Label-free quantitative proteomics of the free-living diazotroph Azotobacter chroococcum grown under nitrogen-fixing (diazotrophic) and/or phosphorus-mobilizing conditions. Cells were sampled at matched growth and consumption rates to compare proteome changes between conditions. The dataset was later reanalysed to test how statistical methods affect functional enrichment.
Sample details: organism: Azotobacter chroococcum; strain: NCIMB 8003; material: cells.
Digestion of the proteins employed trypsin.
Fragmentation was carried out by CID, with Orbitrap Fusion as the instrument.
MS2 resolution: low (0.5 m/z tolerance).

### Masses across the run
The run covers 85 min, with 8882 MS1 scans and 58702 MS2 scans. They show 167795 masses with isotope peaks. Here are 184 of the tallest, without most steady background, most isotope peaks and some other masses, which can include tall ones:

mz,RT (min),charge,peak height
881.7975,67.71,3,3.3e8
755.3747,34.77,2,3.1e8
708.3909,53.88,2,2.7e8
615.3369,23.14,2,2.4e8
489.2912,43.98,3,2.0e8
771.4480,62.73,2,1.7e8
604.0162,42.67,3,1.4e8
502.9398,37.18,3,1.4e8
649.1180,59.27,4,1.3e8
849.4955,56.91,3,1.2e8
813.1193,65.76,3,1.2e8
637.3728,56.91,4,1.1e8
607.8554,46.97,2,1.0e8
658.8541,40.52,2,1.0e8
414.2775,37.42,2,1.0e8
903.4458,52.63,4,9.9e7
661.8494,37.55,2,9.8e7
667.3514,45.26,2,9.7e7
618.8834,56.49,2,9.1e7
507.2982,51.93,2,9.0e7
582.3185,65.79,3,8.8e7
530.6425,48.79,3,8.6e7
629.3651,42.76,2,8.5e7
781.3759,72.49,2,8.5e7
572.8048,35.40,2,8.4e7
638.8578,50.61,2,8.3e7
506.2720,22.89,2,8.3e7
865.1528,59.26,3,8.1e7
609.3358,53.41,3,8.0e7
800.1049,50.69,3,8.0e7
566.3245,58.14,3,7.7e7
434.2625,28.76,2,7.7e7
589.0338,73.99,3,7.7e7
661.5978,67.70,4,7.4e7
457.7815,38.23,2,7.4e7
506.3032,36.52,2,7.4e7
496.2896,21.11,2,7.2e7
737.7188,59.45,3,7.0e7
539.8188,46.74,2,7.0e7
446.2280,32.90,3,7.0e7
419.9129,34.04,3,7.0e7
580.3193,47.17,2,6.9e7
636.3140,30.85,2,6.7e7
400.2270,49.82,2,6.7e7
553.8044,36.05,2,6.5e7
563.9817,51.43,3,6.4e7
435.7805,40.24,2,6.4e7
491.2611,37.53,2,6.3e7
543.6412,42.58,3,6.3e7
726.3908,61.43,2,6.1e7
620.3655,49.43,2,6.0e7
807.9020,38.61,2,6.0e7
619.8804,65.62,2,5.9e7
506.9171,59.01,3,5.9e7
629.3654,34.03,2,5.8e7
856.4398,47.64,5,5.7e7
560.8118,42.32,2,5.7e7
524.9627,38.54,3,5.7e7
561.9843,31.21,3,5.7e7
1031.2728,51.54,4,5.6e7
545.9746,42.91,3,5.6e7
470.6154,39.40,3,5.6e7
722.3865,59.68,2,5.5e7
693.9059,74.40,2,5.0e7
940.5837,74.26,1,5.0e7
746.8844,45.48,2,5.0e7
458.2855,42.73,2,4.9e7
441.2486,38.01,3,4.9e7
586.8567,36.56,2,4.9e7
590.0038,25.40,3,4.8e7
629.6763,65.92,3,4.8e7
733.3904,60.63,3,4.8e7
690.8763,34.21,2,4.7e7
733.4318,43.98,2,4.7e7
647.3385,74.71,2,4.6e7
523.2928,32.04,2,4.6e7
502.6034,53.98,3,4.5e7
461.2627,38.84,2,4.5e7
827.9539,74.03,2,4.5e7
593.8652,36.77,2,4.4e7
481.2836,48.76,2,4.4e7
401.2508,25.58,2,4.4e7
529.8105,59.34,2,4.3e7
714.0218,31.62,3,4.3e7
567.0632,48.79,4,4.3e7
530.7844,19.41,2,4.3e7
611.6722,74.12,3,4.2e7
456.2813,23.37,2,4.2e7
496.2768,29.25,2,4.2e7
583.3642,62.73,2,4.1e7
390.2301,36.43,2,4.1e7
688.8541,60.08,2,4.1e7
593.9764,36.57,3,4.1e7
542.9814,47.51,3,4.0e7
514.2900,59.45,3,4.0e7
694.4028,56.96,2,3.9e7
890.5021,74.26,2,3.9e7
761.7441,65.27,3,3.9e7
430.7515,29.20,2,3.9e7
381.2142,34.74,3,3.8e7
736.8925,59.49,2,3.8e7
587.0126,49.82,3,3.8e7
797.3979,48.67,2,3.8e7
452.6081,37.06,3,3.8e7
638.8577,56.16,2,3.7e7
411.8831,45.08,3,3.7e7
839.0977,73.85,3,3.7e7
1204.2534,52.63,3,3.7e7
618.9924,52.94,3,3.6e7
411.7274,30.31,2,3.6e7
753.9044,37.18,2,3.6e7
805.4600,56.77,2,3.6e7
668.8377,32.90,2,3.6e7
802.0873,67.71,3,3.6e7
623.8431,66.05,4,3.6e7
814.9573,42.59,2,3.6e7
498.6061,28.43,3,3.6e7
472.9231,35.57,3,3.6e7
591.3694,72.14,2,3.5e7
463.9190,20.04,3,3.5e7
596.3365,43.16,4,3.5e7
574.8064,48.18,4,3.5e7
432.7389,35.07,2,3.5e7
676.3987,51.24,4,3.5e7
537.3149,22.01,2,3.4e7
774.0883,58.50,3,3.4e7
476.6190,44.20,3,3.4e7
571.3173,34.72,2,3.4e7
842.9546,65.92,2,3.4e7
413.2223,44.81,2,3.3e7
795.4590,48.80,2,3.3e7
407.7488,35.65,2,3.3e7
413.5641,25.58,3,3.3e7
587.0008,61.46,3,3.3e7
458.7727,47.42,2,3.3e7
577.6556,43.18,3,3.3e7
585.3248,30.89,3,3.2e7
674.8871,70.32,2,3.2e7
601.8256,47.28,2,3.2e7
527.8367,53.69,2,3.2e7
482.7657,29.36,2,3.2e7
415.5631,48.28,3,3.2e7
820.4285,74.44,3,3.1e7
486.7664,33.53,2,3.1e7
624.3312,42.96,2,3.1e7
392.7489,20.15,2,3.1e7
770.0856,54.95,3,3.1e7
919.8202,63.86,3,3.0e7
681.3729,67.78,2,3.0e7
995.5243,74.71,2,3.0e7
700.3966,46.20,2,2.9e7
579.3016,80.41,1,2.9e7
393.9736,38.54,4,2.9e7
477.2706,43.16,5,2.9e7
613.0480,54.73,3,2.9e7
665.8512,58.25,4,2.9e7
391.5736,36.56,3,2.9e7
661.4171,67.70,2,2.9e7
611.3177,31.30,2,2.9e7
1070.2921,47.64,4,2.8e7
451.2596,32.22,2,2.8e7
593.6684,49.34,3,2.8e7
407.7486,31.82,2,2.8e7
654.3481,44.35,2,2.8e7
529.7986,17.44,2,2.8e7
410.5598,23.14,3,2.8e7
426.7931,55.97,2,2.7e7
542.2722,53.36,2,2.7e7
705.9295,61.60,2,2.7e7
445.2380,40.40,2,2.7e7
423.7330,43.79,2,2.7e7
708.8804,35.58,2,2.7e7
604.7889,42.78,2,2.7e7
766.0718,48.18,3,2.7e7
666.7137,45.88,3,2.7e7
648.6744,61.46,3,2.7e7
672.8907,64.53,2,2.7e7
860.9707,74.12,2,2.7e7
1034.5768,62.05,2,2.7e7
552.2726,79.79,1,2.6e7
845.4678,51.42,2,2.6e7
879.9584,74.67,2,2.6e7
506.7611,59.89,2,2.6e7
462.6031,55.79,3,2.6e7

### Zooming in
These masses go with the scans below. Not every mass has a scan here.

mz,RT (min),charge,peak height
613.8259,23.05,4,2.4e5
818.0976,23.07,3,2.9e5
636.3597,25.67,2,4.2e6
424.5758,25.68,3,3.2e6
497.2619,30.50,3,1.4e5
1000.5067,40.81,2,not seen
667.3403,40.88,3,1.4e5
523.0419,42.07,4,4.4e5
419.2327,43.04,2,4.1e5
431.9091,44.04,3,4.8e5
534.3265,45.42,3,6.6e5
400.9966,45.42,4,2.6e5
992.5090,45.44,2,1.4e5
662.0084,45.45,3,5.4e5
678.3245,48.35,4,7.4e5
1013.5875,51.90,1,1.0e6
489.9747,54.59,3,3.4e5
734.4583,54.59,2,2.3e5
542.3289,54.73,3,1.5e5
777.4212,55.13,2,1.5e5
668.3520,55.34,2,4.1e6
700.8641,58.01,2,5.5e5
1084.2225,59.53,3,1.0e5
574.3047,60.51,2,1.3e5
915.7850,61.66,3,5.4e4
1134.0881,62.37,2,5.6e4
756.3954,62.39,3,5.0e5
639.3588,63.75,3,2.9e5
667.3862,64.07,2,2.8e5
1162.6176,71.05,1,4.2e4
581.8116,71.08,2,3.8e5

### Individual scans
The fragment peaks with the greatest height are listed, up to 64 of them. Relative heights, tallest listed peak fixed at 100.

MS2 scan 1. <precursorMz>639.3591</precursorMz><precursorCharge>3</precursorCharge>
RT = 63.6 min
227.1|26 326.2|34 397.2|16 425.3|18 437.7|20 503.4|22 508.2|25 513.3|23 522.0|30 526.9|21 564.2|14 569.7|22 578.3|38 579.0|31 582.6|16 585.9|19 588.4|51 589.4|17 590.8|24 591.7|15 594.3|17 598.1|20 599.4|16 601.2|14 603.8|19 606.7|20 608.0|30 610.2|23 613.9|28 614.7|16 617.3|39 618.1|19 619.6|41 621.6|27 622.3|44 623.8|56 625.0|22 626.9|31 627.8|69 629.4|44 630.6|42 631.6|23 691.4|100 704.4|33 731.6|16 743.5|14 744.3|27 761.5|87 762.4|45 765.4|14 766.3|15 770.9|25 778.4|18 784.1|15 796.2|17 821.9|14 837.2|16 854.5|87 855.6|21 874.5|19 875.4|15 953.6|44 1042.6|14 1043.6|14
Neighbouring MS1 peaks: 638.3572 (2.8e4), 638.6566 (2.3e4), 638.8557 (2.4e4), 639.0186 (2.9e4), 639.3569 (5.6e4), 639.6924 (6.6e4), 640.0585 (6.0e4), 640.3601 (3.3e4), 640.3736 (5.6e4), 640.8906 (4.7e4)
Labelled peaks:
* 503.4 = y4
* 617.3 = y5 +N
* 704.4 = y6 +S
* 761.5 = y7 +G
* 874.5 = y8 +L
* 437.7 = y8 2+
* 821.9 = y15 2+
* 588.4 = b5
* 1042.6 = b9
* 522.0 = b9 2+
* 578.3 = b10 2+ +L
* 598.1 = b11-H2O 2+
* 599.4 = y5-H2O or y11-H2O 2+
* 589.4 = b5 isotope
* 618.1 = y5 isotope
* 762.4 = y7 isotope
Proposed sequence: WSASRIDLLLGSNSQLR, probability 0.95

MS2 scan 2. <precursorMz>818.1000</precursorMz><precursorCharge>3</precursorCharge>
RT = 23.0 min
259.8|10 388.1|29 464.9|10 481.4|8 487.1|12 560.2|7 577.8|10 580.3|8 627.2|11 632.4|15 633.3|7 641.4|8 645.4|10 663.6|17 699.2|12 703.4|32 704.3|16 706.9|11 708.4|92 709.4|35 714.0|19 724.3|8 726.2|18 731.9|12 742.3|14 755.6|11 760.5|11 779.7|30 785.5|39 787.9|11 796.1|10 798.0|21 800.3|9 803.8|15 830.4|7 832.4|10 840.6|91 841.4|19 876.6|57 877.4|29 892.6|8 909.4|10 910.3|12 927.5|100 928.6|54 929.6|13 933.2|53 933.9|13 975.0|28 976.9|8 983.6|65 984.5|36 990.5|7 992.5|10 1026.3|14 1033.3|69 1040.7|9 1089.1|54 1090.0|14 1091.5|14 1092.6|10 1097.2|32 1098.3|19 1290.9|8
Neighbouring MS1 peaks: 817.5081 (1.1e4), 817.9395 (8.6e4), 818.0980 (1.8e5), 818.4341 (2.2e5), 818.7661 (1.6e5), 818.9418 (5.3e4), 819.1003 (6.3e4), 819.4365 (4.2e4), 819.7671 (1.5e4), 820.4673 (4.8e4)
Labelled peaks:
* 259.8 = y4 2+
* 632.4 = y5 +N
* 703.4 = y6 +A
* 1040.7 = y9 +ISH
* 577.8 = y10 2+ +N
* 663.6 = y12 2+ +GN
* 714.0 = y13 2+ +T
* 840.6 = y16 2+ +GPV
* 933.2 = y18 2+ +GK
* 983.6 = y19 2+ +T
* 1033.3 = y20 2+ +V
* 1097.2 = y21 2+ +Q
* 731.9 = y21 3+
* 785.5 = y22 3+ +C[Carbamidomethyl]
* 388.1 = b3 +VC[Carbamidomethyl]Q
* 487.1 = b4 +V
* 645.4 = b6 +TG
* 830.4 = b8 +KG
* 706.9 = b14 2+
* 1089.1 = b21 2+
* 627.2 = b6-H2O
* 798.0 = b16-H2O 2+
* 909.4 = b9-H2O or y8-H2O
* 927.5 = y8 or b9
* 633.3 = y5 isotope
* 704.3 = y6 isotope
Proposed sequence: VC[Carbamidomethyl]QVTGKGPVTGNNISHANNKTR, probability 0.99

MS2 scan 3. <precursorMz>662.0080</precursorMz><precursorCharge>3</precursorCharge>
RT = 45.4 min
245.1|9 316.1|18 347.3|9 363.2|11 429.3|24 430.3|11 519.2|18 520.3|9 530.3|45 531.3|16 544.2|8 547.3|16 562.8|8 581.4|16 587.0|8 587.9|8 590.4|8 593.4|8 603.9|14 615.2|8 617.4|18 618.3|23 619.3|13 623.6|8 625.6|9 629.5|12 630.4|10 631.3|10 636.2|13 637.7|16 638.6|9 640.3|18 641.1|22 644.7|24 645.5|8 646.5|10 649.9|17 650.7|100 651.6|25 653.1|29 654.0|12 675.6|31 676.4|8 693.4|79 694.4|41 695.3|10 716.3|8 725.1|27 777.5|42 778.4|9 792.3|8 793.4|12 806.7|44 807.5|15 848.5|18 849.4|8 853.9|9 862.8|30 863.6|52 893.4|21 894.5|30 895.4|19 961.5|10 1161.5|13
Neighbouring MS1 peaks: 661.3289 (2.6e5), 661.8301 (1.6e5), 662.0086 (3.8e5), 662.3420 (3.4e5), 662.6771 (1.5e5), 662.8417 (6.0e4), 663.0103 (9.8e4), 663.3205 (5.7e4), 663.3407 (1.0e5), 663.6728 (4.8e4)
Labelled peaks:
* 429.3 = y4
* 530.3 = y5 +T
* 693.4 = y6 +Y
* 347.3 = y6 2+
* 675.6 = y12 2+
* 725.1 = y13 2+ +V
* 806.7 = y14 2+ +Y
* 862.8 = y15 2+ +I
* 646.5 = b11 2+
* 519.2 = b4-NH3
* 617.4 = b5-H2O
* 531.3 = y5 isotope
* 694.4 = y6 isotope
Proposed sequence: QMIYVKDENGLYTANPK, probability 0.95

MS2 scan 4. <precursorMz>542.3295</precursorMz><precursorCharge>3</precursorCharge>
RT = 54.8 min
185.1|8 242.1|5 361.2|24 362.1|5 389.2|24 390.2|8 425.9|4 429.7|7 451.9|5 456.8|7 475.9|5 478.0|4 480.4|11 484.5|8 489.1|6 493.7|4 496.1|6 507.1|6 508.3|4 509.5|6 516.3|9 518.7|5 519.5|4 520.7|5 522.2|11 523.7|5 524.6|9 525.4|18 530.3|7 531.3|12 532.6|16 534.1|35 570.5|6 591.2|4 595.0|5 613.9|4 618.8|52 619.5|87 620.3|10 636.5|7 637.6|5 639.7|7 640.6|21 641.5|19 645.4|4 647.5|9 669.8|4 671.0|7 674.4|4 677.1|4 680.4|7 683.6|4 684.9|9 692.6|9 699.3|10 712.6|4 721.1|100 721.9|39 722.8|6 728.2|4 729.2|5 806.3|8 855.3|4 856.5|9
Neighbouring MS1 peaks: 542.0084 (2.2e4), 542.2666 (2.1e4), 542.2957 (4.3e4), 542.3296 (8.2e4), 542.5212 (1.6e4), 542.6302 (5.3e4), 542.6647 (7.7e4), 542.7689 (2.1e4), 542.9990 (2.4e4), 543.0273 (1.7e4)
Labelled peaks:
* 534.1 = y4
* 692.6 = y12 2+
* 721.1 = y13 2+ +G
* 185.1 = b2 +LA
* 242.1 = b3 +G
* 525.4 = b6 +LGI
* 640.6 = b7 +D
* 516.3 = y4-H2O
Proposed sequence: LAGLGIDKSHVFVLR, probability 0.65

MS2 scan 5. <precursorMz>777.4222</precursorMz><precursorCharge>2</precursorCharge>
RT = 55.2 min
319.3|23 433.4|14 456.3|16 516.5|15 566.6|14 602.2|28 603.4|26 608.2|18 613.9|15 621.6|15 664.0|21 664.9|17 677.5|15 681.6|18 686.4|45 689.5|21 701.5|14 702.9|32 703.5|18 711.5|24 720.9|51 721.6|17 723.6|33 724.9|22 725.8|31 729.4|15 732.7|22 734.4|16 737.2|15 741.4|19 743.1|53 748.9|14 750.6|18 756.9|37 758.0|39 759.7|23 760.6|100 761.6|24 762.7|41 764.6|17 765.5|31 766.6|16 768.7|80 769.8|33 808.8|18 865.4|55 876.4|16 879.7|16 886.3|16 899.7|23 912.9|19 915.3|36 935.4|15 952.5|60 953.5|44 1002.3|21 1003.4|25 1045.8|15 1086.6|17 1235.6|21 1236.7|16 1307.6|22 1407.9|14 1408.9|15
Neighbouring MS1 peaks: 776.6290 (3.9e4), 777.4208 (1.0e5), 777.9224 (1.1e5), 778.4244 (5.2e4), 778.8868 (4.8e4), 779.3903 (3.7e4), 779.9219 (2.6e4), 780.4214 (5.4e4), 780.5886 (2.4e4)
Labelled peaks:
* 319.3 = y3 +ATK
* 602.2 = y5 +PW
* 689.5 = y6 +S
* 734.4 = b6
* 865.4 = b7 +M
* 952.5 = b8 +S
* 1235.6 = b10 +PW
* 1407.9 = b12 +AT
* 935.4 = b8-NH3
* 433.4 = b3 or b7 2+
* 768.7 = parent-H2O 2+
* 953.5 = b8 isotope
* 1236.7 = b10 isotope
* 1408.9 = b12 isotope
Proposed sequence: RYLSTIMSPWATK, probability 0.99

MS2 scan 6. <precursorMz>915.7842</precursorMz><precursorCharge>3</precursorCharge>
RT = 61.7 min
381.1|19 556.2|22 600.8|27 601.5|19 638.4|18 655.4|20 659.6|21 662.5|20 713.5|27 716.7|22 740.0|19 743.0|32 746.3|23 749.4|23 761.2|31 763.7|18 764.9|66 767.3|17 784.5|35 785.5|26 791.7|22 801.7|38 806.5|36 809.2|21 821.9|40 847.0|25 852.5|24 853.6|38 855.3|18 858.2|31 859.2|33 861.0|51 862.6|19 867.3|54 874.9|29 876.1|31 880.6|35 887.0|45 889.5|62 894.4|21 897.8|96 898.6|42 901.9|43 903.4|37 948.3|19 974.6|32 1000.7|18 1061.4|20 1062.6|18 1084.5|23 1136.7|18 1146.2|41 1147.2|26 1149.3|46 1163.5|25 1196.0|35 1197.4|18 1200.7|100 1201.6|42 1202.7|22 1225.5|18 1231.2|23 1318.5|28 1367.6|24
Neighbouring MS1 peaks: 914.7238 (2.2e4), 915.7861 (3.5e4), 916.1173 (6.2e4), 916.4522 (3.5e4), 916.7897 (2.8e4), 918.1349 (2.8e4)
Labelled peaks:
* 746.3 = y6
* 1200.7 = y10
* 1146.2 = y20 2+
* 1196.0 = y21 2+ +V
* 1231.2 = y22 2+ +A
* 821.9 = b16 2+
* 1000.7 = b19 2+ +EID
* 1149.3 = b21-H2O 2+
* 974.6 = y8 or b10
* 1201.6 = y10 isotope
Proposed sequence: INGAVGNYNAHLSAYPEIDWEANAR, probability 0.90

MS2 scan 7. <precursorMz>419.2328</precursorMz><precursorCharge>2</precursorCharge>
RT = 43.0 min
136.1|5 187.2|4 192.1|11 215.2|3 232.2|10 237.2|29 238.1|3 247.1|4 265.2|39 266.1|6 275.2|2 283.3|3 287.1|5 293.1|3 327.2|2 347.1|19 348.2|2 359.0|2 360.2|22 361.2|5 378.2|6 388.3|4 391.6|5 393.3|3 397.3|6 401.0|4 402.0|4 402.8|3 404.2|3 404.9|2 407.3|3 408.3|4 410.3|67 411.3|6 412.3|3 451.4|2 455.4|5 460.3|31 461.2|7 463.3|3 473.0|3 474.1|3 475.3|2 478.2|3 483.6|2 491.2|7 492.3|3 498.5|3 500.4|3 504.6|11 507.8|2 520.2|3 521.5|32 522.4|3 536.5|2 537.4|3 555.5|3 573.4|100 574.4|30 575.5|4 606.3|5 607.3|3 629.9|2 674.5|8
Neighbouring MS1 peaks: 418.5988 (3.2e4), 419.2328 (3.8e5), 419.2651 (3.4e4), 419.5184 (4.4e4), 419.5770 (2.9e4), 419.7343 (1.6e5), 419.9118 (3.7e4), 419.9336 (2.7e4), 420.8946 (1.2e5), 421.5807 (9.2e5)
Labelled peaks:
* 232.2 = y2 +GR
* 347.1 = y3 +D
* 460.3 = y4 +L
* 573.4 = y5 +L
* 674.5 = y6 +T
* 265.2 = b2 +YT
* 378.2 = b3 +L
* 606.3 = b5 +LD
* 247.1 = b2-H2O
* 360.2 = b3-H2O
* 237.2 = a2
* 410.3 = parent-H2O 2+
* 361.2 = b3-H2O isotope
* 461.2 = y4 isotope
* 574.4 = y5 isotope
* 607.3 = b5 isotope
Proposed sequence: YTLLDGR, probability 0.50; else YTLIDGR, probability 0.50
The I/L forms fit the peaks equally well.

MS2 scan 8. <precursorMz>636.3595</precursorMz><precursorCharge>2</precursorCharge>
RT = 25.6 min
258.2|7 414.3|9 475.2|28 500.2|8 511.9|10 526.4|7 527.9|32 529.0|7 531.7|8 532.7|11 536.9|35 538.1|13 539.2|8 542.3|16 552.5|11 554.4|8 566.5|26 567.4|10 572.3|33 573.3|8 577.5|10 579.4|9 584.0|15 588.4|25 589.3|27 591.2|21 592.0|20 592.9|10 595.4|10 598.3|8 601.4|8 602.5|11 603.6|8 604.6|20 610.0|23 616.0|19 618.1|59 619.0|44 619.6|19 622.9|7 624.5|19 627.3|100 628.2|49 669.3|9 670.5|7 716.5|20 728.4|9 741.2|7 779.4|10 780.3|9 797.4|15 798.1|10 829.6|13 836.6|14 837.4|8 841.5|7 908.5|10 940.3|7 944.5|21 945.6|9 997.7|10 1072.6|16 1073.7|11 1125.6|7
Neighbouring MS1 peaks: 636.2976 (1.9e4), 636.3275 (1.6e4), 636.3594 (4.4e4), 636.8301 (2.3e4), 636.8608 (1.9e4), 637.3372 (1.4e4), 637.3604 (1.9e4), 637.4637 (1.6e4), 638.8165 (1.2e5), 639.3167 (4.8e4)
Labelled peaks:
* 475.2 = y4
* 588.4 = y5 +L
* 716.5 = y6 +K
* 829.6 = y7 +L
* 944.5 = y8 +D
* 1072.6 = y9 +Q
* 536.9 = y9 2+
* 797.4 = b7
* 1125.6 = b10 +AQE
* 258.2 = y2-H2O
* 527.9 = y9-H2O 2+
* 779.4 = b7-H2O
* 627.3 = parent-H2O 2+
* 945.6 = y8 isotope
* 1073.7 = y9 isotope
Proposed sequence: AQQDLKLAQEK, probability 0.99

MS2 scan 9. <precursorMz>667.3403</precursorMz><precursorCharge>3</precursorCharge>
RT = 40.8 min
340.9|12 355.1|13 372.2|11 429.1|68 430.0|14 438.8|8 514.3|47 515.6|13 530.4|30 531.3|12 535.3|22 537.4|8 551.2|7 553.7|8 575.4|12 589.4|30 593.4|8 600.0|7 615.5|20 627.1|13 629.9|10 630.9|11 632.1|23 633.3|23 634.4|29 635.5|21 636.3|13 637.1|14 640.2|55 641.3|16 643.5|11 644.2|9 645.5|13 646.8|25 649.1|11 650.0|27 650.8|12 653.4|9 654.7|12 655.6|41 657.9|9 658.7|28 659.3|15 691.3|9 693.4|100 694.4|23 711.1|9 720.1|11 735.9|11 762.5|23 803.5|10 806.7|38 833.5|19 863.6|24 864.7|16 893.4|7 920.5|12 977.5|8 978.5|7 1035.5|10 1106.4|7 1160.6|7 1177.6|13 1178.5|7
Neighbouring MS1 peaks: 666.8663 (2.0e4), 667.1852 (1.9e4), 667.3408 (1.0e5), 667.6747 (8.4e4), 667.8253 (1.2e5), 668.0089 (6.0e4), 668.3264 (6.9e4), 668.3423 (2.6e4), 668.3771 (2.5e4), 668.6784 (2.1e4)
Relative to scan 3, the neutral mass is about 16.00 Da heavier. Recurring here: that scan's y4, y5, y6 and y14 2+. Shifted by that mass, divided by the ion's charge: scan 3's b11 2+ to 654.7.
Labelled peaks:
* 429.1 = y4
* 530.4 = y5 +T
* 693.4 = y6 +Y
* 863.6 = y8 +GL
* 977.5 = y9 +N
* 553.7 = y10 2+ +E
* 806.7 = y14 2+
* 654.7 = b11 2+
* 735.9 = b12 2+ +Y
* 535.3 = b4-NH3
* 762.5 = b6-NH3
* 645.5 = b11-H2O 2+
* 430.0 = y4 isotope
* 531.3 = y5 isotope
* 694.4 = y6 isotope
* 864.7 = y8 isotope
Proposed sequence: QM[Oxidation]IYVKDENGLYTANPK, probability 0.90

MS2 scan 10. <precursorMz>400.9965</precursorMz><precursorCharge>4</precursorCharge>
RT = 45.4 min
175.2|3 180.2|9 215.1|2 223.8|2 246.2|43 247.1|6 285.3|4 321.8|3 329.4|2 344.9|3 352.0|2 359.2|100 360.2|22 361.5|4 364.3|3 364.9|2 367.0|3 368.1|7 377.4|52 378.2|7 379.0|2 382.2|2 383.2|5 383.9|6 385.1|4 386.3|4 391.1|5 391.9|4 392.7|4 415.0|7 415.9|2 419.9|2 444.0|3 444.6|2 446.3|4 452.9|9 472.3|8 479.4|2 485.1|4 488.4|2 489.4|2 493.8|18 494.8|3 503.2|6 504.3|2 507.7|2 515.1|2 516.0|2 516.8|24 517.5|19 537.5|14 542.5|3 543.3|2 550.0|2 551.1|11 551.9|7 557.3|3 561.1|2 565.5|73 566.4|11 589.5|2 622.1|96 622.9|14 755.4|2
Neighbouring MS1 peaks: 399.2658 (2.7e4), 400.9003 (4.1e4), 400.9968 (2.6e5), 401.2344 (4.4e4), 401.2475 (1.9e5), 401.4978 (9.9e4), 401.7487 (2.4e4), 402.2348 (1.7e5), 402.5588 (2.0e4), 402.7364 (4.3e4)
Labelled peaks:
* 175.2 = y1 +R
* 246.2 = y2 +A
* 359.2 = y3 +L
* 180.2 = y3 2+
* 472.3 = y4 +L
* 488.4 = b4
* 516.8 = b9 2+
* 565.5 = b10 2+ +P
* 377.4 = b10 3+
* 622.1 = b11 2+ +L
* 452.9 = b12 3+ or y12-H2O 3+
* 360.2 = y3 isotope
Proposed sequence: VKFITDKEAPLLAR, probability 0.75; else VKFITDKEAPLIAR, probability 0.25
The I/L forms fit the peaks equally well.

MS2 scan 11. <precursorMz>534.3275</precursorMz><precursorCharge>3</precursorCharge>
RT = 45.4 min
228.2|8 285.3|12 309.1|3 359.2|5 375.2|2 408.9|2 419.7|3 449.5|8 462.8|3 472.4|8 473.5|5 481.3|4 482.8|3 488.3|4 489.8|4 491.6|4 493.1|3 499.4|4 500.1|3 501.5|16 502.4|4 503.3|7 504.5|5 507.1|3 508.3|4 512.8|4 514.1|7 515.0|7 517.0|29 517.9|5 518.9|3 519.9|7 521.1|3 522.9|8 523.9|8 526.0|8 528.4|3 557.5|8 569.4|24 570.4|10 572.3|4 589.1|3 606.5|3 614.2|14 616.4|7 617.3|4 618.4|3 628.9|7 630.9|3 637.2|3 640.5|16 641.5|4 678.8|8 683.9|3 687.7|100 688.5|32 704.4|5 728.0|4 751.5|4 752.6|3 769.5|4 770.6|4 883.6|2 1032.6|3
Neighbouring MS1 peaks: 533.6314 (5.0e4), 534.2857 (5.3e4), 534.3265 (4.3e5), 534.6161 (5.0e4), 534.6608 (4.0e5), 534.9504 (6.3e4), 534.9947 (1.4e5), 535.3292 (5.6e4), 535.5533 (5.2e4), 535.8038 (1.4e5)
Labelled peaks:
* 569.4 = y5
* 285.3 = y5 2+
* 640.5 = y6 +A
* 769.5 = y7 +E
* 449.5 = y8 2+ +K
* 614.2 = y11 2+ +ITD
* 687.7 = y12 2+ +F
* 501.5 = y13 3+ +K
* 228.2 = b2 +VK
* 488.3 = b4 +FI
* 704.4 = b6 +TD
* 481.3 = b8 2+ +KE
* 1032.6 = b9 +A
* 517.0 = b9 2+
* 570.4 = y5 isotope
* 641.5 = y6 isotope
Proposed sequence: VKFITDKEAPLLAR, probability 0.75; else VKFITDKEAPLIAR, probability 0.25
The I/L forms fit the peaks equally well.

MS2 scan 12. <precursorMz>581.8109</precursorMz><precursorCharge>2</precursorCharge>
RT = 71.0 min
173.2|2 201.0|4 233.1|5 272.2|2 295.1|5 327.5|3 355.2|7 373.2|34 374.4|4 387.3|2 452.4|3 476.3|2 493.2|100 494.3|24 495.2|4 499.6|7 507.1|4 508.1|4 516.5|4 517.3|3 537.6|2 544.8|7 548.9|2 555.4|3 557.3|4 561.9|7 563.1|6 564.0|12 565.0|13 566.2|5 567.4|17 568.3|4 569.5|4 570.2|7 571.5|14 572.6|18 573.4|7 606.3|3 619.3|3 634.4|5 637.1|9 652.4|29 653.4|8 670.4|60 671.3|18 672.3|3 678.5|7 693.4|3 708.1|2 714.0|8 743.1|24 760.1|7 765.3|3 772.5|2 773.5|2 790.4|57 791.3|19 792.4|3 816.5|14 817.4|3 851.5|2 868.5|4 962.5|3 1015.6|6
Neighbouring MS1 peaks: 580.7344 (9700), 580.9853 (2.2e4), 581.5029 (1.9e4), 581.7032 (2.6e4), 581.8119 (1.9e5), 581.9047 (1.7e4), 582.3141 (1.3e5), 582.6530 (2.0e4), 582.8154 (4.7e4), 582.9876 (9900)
Labelled peaks:
* 295.1 = y2 +FE
* 493.2 = y4 +PT
* 606.3 = y5 +L
* 693.4 = y6 +S
* 790.4 = y7 +P
* 962.5 = y9 +AT
* 201.0 = b2 +TV
* 272.2 = b3 +A
* 373.2 = b4 +T
* 557.3 = b6 +PS
* 670.4 = b7 +L
* 868.5 = b9 +PT
* 1015.6 = b10 +F
* 772.5 = y7-H2O
* 355.2 = b4-H2O
* 452.4 = b5-H2O
* 652.4 = b7-H2O
* 173.2 = a2
* 572.6 = parent-H2O 2+
* 494.3 = y4 isotope
* 653.4 = b7-H2O isotope
* 671.3 = b7 isotope
* 791.3 = y7 isotope
Proposed sequence: TVATPSLPTFE, probability 0.99

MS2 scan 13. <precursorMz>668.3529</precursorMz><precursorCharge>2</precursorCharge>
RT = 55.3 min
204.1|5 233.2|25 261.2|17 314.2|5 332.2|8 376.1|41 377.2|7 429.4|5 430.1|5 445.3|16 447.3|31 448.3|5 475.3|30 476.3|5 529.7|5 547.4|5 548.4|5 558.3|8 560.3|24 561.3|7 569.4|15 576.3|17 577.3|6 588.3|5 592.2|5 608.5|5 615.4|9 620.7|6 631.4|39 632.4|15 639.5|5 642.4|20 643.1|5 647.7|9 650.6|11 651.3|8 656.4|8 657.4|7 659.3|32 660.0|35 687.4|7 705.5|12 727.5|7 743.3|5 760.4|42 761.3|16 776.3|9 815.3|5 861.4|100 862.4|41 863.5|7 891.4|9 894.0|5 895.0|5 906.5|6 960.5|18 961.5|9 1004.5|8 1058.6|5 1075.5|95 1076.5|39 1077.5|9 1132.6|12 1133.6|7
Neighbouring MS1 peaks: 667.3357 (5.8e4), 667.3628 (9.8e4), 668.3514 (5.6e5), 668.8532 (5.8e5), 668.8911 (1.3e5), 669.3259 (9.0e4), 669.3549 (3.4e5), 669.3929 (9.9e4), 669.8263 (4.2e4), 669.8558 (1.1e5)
Labelled peaks:
* 204.1 = y2 +GK
* 332.2 = y3 +Q
* 445.3 = y4 +L
* 560.3 = y5 +D
* 631.4 = y6 +A
* 760.4 = y7 +E
* 861.4 = y8 +T
* 960.5 = y9 +V
* 1075.5 = y10 +D
* 261.2 = b2 +FI
* 376.1 = b3 +D
* 475.3 = b4 +V
* 576.3 = b5 +T
* 705.5 = b6 +E
* 776.3 = b7 +A
* 891.4 = b8 +D
* 1004.5 = b9 +L
* 1132.6 = b10 +Q
* 314.2 = y3-H2O
* 743.3 = y7-NH3
* 1058.6 = y10-NH3
* 558.3 = b5-H2O
* 687.4 = b6-H2O
* 233.2 = a2
* 447.3 = a4
* 548.4 = a5
* 659.3 = parent-H2O 2+
* 377.2 = b3 isotope
* 476.3 = b4 isotope
* 561.3 = y5 isotope
* 577.3 = b5 isotope
* 632.4 = y6 isotope
* 761.3 = y7 isotope
* 862.4 = y8 isotope
* 961.5 = y9 isotope
* 1076.5 = y10 isotope
* 1133.6 = b10 isotope
Proposed sequence: FIDVTEADLQGK, probability 0.99

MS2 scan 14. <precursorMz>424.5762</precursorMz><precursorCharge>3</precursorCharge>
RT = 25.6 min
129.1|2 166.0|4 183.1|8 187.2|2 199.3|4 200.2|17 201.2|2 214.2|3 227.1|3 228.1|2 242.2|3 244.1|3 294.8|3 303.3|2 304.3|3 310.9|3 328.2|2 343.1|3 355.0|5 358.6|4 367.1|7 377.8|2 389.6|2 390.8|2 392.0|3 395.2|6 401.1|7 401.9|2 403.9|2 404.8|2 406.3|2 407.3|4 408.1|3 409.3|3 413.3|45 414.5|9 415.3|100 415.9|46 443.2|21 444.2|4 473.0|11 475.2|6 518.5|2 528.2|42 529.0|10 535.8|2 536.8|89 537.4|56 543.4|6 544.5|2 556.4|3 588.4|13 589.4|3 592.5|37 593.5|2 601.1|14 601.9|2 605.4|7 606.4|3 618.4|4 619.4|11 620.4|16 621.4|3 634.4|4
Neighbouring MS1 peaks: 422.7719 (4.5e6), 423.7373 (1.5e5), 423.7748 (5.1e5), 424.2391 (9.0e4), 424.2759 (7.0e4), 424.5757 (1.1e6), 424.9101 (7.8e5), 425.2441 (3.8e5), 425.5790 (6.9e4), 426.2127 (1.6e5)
The same neutral mass as scan 8, at another charge and at about the same time. Recurring here: that scan's y4, y5 and y9 2+.
Labelled peaks:
* 475.2 = y4
* 588.4 = y5 +L
* 415.3 = y7 2+ +LK
* 473.0 = y8 2+ +D
* 536.8 = y9 2+ +Q
* 601.1 = y10 2+ +Q
* 200.2 = b2 +AQ
* 328.2 = b3 +Q
* 443.2 = b4 +D
* 556.4 = b5 +L
* 183.1 = b2-NH3
* 444.2 = b4 isotope
* 589.4 = y5 isotope
Proposed sequence: AQQDLKLAQEK, probability 0.99

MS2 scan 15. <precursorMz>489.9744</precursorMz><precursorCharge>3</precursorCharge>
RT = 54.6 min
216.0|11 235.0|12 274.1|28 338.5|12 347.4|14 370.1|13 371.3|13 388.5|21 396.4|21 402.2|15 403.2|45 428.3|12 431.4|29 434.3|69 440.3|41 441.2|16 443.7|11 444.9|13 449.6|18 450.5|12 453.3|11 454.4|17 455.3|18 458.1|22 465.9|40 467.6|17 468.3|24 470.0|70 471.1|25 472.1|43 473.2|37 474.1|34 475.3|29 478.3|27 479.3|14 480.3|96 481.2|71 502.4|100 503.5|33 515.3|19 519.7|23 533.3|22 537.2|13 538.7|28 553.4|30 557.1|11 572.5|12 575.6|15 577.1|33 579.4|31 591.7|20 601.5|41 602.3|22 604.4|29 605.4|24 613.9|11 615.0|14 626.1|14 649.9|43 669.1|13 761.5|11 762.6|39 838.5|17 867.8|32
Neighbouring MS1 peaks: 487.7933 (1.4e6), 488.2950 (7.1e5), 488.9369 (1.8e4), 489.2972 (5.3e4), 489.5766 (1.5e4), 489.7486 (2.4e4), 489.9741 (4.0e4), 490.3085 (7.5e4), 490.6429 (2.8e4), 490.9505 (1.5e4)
Labelled peaks:
* 274.1 = y2 +VR
* 403.2 = y3 +E
* 502.4 = y4 +V
* 601.5 = y5 +V
* 613.9 = y11 2+
* 440.3 = b4
* 553.4 = b5 +L
* 434.3 = b8 2+ +GEQ
* 533.3 = b10 2+ +VV
* 441.2 = b4 isotope
* 503.5 = y4 isotope
Proposed sequence: LKVVLGEQVVEVR, probability 0.99

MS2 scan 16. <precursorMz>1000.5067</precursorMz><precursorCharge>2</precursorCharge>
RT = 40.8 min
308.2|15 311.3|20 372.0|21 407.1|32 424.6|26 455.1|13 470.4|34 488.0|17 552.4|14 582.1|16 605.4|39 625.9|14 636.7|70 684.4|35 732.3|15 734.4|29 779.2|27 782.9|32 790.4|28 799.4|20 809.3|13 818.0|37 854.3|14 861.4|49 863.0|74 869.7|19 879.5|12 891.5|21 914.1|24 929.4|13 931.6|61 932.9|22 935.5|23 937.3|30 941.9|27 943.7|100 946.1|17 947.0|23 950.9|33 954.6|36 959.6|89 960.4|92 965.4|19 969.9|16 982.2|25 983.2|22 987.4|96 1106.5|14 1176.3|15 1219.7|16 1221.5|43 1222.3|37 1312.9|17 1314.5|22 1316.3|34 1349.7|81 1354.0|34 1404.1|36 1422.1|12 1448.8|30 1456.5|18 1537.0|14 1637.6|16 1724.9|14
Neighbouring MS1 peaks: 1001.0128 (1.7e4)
Labelled peaks:
* 1106.5 = y10
* 1221.5 = y11 +D
* 1349.7 = y12 +K
* 1448.8 = y13 +V
* 1724.9 = y15 +IY
* 863.0 = y15 2+
* 552.4 = b4
* 779.2 = b6 +VK
* 372.0 = b3-NH3
Proposed sequence: QM[Oxidation]IYVKDENGLYTANPK, probability 0.90

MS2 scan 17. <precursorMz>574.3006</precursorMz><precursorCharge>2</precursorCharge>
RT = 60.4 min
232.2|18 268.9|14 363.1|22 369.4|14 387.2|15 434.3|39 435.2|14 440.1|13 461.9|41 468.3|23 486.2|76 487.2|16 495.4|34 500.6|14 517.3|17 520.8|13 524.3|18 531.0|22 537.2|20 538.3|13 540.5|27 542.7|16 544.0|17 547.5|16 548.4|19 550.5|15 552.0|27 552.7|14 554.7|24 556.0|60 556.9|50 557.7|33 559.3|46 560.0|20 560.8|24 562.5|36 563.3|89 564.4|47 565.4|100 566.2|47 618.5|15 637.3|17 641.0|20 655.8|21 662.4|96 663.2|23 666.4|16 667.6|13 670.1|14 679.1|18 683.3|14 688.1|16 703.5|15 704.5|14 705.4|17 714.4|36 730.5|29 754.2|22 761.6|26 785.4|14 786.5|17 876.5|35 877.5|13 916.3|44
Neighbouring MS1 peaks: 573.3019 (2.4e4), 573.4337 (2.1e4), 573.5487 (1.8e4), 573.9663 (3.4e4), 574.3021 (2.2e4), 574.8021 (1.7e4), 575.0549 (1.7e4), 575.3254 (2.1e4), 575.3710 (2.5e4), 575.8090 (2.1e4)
Labelled peaks:
* 232.2 = y2 +GR
* 363.1 = y3 +M
* 434.3 = y4 +A
* 563.3 = y5 +E
* 662.4 = y6 +V
* 876.5 = y8 +DV
* 495.4 = y9 2+ +I
* 531.0 = y10 2+ +A
* 387.2 = b4
* 486.2 = b5 +V
* 714.4 = b7 +VE
* 785.4 = b8 +A
* 468.3 = b5-H2O
* 565.4 = parent-H2O 2+
* 435.2 = y4 isotope
* 487.2 = b5 isotope
* 663.2 = y6 isotope
* 877.5 = y8 isotope
Proposed sequence: SAIDVVEAMGR, probability 0.99

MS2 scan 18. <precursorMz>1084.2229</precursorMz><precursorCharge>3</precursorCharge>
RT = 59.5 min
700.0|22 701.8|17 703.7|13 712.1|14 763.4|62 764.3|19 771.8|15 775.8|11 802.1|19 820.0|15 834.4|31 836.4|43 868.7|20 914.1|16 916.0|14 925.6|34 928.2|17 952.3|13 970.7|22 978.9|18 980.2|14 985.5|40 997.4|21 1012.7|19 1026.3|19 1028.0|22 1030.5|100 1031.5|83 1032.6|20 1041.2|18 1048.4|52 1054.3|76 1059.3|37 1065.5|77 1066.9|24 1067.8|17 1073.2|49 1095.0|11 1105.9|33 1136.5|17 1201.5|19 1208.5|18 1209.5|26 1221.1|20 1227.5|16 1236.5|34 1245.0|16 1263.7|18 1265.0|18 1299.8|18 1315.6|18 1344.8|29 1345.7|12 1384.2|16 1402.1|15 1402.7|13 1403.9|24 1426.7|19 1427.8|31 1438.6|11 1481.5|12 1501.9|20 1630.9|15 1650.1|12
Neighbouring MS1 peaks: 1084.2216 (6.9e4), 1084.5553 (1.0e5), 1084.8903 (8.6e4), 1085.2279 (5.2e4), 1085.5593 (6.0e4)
Labelled peaks:
* 763.4 = y8
* 834.4 = y9 +A
* 1030.5 = y11 +PV
* 1201.5 = y13 +GN
* 1315.6 = y14 +N
* 1402.7 = y15 +S
* 701.8 = y15 2+
* 1136.5 = y22 2+
* 1263.7 = b11
* 1426.7 = b12 +Y
* 868.7 = b15 2+ +PVL
* 1054.3 = b19 2+
* 1209.5 = b22 2+ +NPV
* 1245.0 = b23 2+ +A
* 764.3 = y8 isotope
* 1031.5 = y11 isotope
Proposed sequence: FTTTLSAEQQRYPVLLSNGNPVASGSADNGR, probability 0.90

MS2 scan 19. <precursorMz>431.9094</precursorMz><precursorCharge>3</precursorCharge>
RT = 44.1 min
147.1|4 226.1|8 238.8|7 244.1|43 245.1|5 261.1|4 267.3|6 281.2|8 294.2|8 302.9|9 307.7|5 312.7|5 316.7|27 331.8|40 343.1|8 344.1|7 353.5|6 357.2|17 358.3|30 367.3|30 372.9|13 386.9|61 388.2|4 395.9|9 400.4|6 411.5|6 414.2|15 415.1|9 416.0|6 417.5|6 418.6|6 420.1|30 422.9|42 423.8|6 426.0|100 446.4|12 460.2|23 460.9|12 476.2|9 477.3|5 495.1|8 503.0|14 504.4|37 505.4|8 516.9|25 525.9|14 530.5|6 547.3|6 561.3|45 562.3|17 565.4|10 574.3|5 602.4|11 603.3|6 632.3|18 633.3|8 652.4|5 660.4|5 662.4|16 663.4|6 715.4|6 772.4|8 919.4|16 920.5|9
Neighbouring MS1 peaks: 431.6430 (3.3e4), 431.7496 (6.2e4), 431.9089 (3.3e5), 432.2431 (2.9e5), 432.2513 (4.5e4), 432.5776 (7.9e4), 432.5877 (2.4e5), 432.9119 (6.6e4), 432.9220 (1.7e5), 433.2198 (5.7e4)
Labelled peaks:
* 147.1 = y1 +K
* 244.1 = y2 +P
* 504.4 = y4 +FI
* 662.4 = y6 +TG
* 331.8 = y6 2+
* 632.3 = b6
* 316.7 = b6 2+
* 525.9 = b10 2+
* 574.3 = b11 2+ +P
* 307.7 = b6-H2O 2+
* 516.9 = b10-H2O 2+
* 565.4 = b11-H2O 2+
* 281.2 = b5 2+ or y5 2+
* 357.2 = b3 or y3
* 358.3 = b7-H2O 2+ or y7-H2O 2+
* 367.3 = y7 2+ or b7 2+
* 386.9 = b8-H2O 2+ or y8-H2O 2+
* 395.9 = y8 2+ or b8 2+
* 460.2 = b9-H2O 2+ or y9-H2O 2+
* 561.3 = b5 or y5
* 426.0 = parent-H2O 3+
* 505.4 = y4 isotope
* 633.3 = b6 isotope
* 663.4 = y6 isotope
Proposed sequence: AREFGATGFIPK, probability 0.99

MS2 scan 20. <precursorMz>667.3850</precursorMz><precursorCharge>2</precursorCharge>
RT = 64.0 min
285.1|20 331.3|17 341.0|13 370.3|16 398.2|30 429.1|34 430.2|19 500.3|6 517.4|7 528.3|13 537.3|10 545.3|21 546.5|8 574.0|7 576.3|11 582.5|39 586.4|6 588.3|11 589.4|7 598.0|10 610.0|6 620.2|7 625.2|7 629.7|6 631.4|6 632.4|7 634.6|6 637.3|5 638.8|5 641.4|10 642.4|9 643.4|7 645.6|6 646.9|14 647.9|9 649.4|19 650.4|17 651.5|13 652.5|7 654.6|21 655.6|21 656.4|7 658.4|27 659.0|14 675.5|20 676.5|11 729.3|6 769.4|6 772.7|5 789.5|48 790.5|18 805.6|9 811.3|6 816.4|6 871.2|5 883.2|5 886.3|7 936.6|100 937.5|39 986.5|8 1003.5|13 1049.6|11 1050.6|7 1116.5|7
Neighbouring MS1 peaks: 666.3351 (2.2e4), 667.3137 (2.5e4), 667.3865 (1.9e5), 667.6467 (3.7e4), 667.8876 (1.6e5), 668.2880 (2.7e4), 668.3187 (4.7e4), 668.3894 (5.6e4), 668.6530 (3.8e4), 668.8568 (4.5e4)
Labelled peaks:
* 331.3 = y3 +LAK
* 588.3 = y6 +SAV
* 675.5 = y7 +S
* 789.5 = y8 +N
* 936.6 = y9 +F
* 1049.6 = y10 +I
* 582.5 = y11 2+ +N
* 638.8 = y12 2+ +L
* 285.1 = b3 +GLN
* 398.2 = b4 +I
* 545.3 = b5 +F
* 1003.5 = b10
* 1116.5 = b11 +L
* 528.3 = b5-NH3
* 641.4 = b6-H2O
* 729.3 = b7-NH3
* 816.4 = b8-NH3
* 986.5 = b10-NH3
* 370.3 = a4
* 517.4 = a5
* 631.4 = a6
* 546.5 = b5 isotope
* 676.5 = y7 isotope
* 790.5 = y8 isotope
* 937.5 = y9 isotope
* 1050.6 = y10 isotope
Proposed sequence: GLNIFNSSAVLAK, probability 0.99

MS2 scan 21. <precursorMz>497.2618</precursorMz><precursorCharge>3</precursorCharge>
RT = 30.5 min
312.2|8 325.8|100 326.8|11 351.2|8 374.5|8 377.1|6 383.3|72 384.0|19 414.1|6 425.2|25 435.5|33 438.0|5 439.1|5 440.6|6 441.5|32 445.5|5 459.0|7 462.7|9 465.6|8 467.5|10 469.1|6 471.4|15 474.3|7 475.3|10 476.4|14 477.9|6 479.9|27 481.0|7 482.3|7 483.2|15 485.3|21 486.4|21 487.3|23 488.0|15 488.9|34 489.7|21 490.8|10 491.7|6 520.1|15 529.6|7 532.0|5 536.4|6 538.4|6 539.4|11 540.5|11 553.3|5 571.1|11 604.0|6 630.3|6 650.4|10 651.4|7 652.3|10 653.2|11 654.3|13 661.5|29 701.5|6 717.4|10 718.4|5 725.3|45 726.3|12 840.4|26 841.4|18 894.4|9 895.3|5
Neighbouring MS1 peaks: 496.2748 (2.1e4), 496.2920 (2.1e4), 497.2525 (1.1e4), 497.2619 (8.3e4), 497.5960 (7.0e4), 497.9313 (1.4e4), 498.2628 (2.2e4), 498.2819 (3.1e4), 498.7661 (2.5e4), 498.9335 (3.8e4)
Labelled peaks:
* 312.2 = y2 +HR
* 425.2 = y3 +L
* 553.3 = y4 +Q
* 650.4 = y5 +P
* 325.8 = y5 2+
* 383.3 = y6 2+ +D
* 488.9 = y8 2+ +PD
* 652.3 = y11 2+ +GRL
* 435.5 = y11 3+
* 725.3 = b7
* 840.4 = b8 +D
* 726.3 = b7 isotope
Proposed sequence: ADGRLPDDPQLHR, probability 0.95

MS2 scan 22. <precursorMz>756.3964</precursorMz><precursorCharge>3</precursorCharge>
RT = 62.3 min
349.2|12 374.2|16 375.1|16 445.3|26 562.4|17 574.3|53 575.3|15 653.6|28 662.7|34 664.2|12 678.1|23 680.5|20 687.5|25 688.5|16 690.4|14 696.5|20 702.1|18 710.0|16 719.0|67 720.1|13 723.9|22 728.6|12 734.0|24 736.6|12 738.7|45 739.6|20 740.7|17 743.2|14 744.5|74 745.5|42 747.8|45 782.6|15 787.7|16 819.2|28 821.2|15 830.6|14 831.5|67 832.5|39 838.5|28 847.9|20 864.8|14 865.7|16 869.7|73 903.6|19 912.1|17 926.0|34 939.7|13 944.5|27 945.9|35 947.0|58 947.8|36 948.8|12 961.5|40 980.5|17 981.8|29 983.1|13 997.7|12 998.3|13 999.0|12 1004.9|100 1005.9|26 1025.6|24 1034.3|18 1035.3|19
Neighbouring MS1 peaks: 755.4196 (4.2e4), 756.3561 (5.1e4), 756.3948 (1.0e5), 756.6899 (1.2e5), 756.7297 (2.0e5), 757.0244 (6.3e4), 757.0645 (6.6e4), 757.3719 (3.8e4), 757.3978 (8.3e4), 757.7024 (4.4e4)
Labelled peaks:
* 374.2 = y3 +AQR
* 445.3 = y4 +A
* 574.3 = y5 +E
* 687.5 = y6 +L
* 744.5 = y7 +G
* 831.5 = y8 +S
* 944.5 = y9 +L
* 1034.3 = y19 2+
* 662.7 = b12 2+
* 719.0 = b13 2+ +L
* 912.1 = b17 2+
* 983.1 = b19 2+ +AA
* 710.0 = b13-H2O 2+
* 575.3 = y5 isotope
* 745.5 = y7 isotope
* 832.5 = y8 isotope
Proposed sequence: SIFDSKAFQNGQLSGLEAAQR, probability 0.99

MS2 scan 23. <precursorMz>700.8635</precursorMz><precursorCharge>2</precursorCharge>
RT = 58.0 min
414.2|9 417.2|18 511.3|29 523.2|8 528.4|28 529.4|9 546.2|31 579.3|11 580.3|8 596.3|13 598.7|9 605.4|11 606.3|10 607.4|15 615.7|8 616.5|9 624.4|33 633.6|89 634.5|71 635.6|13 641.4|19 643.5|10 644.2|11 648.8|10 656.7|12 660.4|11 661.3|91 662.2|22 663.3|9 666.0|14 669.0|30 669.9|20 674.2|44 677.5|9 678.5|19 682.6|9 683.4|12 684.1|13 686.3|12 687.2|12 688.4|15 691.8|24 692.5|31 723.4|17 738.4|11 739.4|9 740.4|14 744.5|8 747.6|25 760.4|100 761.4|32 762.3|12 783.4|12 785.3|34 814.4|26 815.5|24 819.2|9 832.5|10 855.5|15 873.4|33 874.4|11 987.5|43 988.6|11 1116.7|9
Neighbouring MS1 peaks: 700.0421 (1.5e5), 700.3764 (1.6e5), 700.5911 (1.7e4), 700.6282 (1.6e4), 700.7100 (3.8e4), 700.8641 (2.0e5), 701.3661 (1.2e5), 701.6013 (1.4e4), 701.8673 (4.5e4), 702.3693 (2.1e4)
Labelled peaks:
* 417.2 = y3 +LER
* 546.2 = y4 +E
* 661.3 = y5 +D
* 760.4 = y6 +V
* 873.4 = y7 +L
* 987.5 = y8 +N
* 1116.7 = y9 +E
* 414.2 = b4
* 740.4 = b7 +NLV
* 855.5 = b8 +D
* 511.3 = b5-NH3
* 723.4 = b7-NH3
* 691.8 = parent-H2O 2+
* 662.2 = y5 isotope
* 761.4 = y6 isotope
* 874.4 = y7 isotope
* 988.6 = y8 isotope
Proposed sequence: LGNENLVDELER, probability 0.99

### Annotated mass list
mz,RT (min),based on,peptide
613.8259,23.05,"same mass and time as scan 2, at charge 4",VC[Carbamidomethyl]QVTGKGPVTGNNISHANNKTR
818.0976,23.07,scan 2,VC[Carbamidomethyl]QVTGKGPVTGNNISHANNKTR
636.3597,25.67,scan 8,AQQDLKLAQEK
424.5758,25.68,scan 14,AQQDLKLAQEK
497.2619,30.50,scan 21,ADGRLPDDPQLHR
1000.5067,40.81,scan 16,QM[Oxidation]IYVKDENGLYTANPK
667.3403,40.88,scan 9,QM[Oxidation]IYVKDENGLYTANPK
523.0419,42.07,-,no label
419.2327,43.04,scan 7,YTLLDGR (I or L uncertain)
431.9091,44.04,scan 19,AREFGATGFIPK
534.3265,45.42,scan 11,VKFITDKEAPLLAR (I or L uncertain)
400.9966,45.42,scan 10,VKFITDKEAPLLAR (I or L uncertain)
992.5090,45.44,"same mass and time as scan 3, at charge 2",QMIYVKDENGLYTANPK
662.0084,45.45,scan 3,QMIYVKDENGLYTANPK
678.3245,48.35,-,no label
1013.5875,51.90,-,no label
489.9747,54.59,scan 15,LKVVLGEQVVEVR
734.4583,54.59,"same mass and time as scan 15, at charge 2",LKVVLGEQVVEVR
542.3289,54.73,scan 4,LAGLGIDKSHVFVLR (uncertain)
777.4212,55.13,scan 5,RYLSTIMSPWATK
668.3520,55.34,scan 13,FIDVTEADLQGK
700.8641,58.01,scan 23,LGNENLVDELER
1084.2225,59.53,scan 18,FTTTLSAEQQRYPVLLSNGNPVASGSADNGR
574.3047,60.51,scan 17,SAIDVVEAMGR
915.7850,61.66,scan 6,INGAVGNYNAHLSAYPEIDWEANAR
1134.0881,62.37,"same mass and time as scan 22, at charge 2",SIFDSKAFQNGQLSGLEAAQR
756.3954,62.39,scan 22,SIFDSKAFQNGQLSGLEAAQR
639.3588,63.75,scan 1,WSASRIDLLLGSNSQLR
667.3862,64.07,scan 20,GLNIFNSSAVLAK
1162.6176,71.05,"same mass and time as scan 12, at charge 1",TVATPSLPTFE
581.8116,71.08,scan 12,TVATPSLPTFE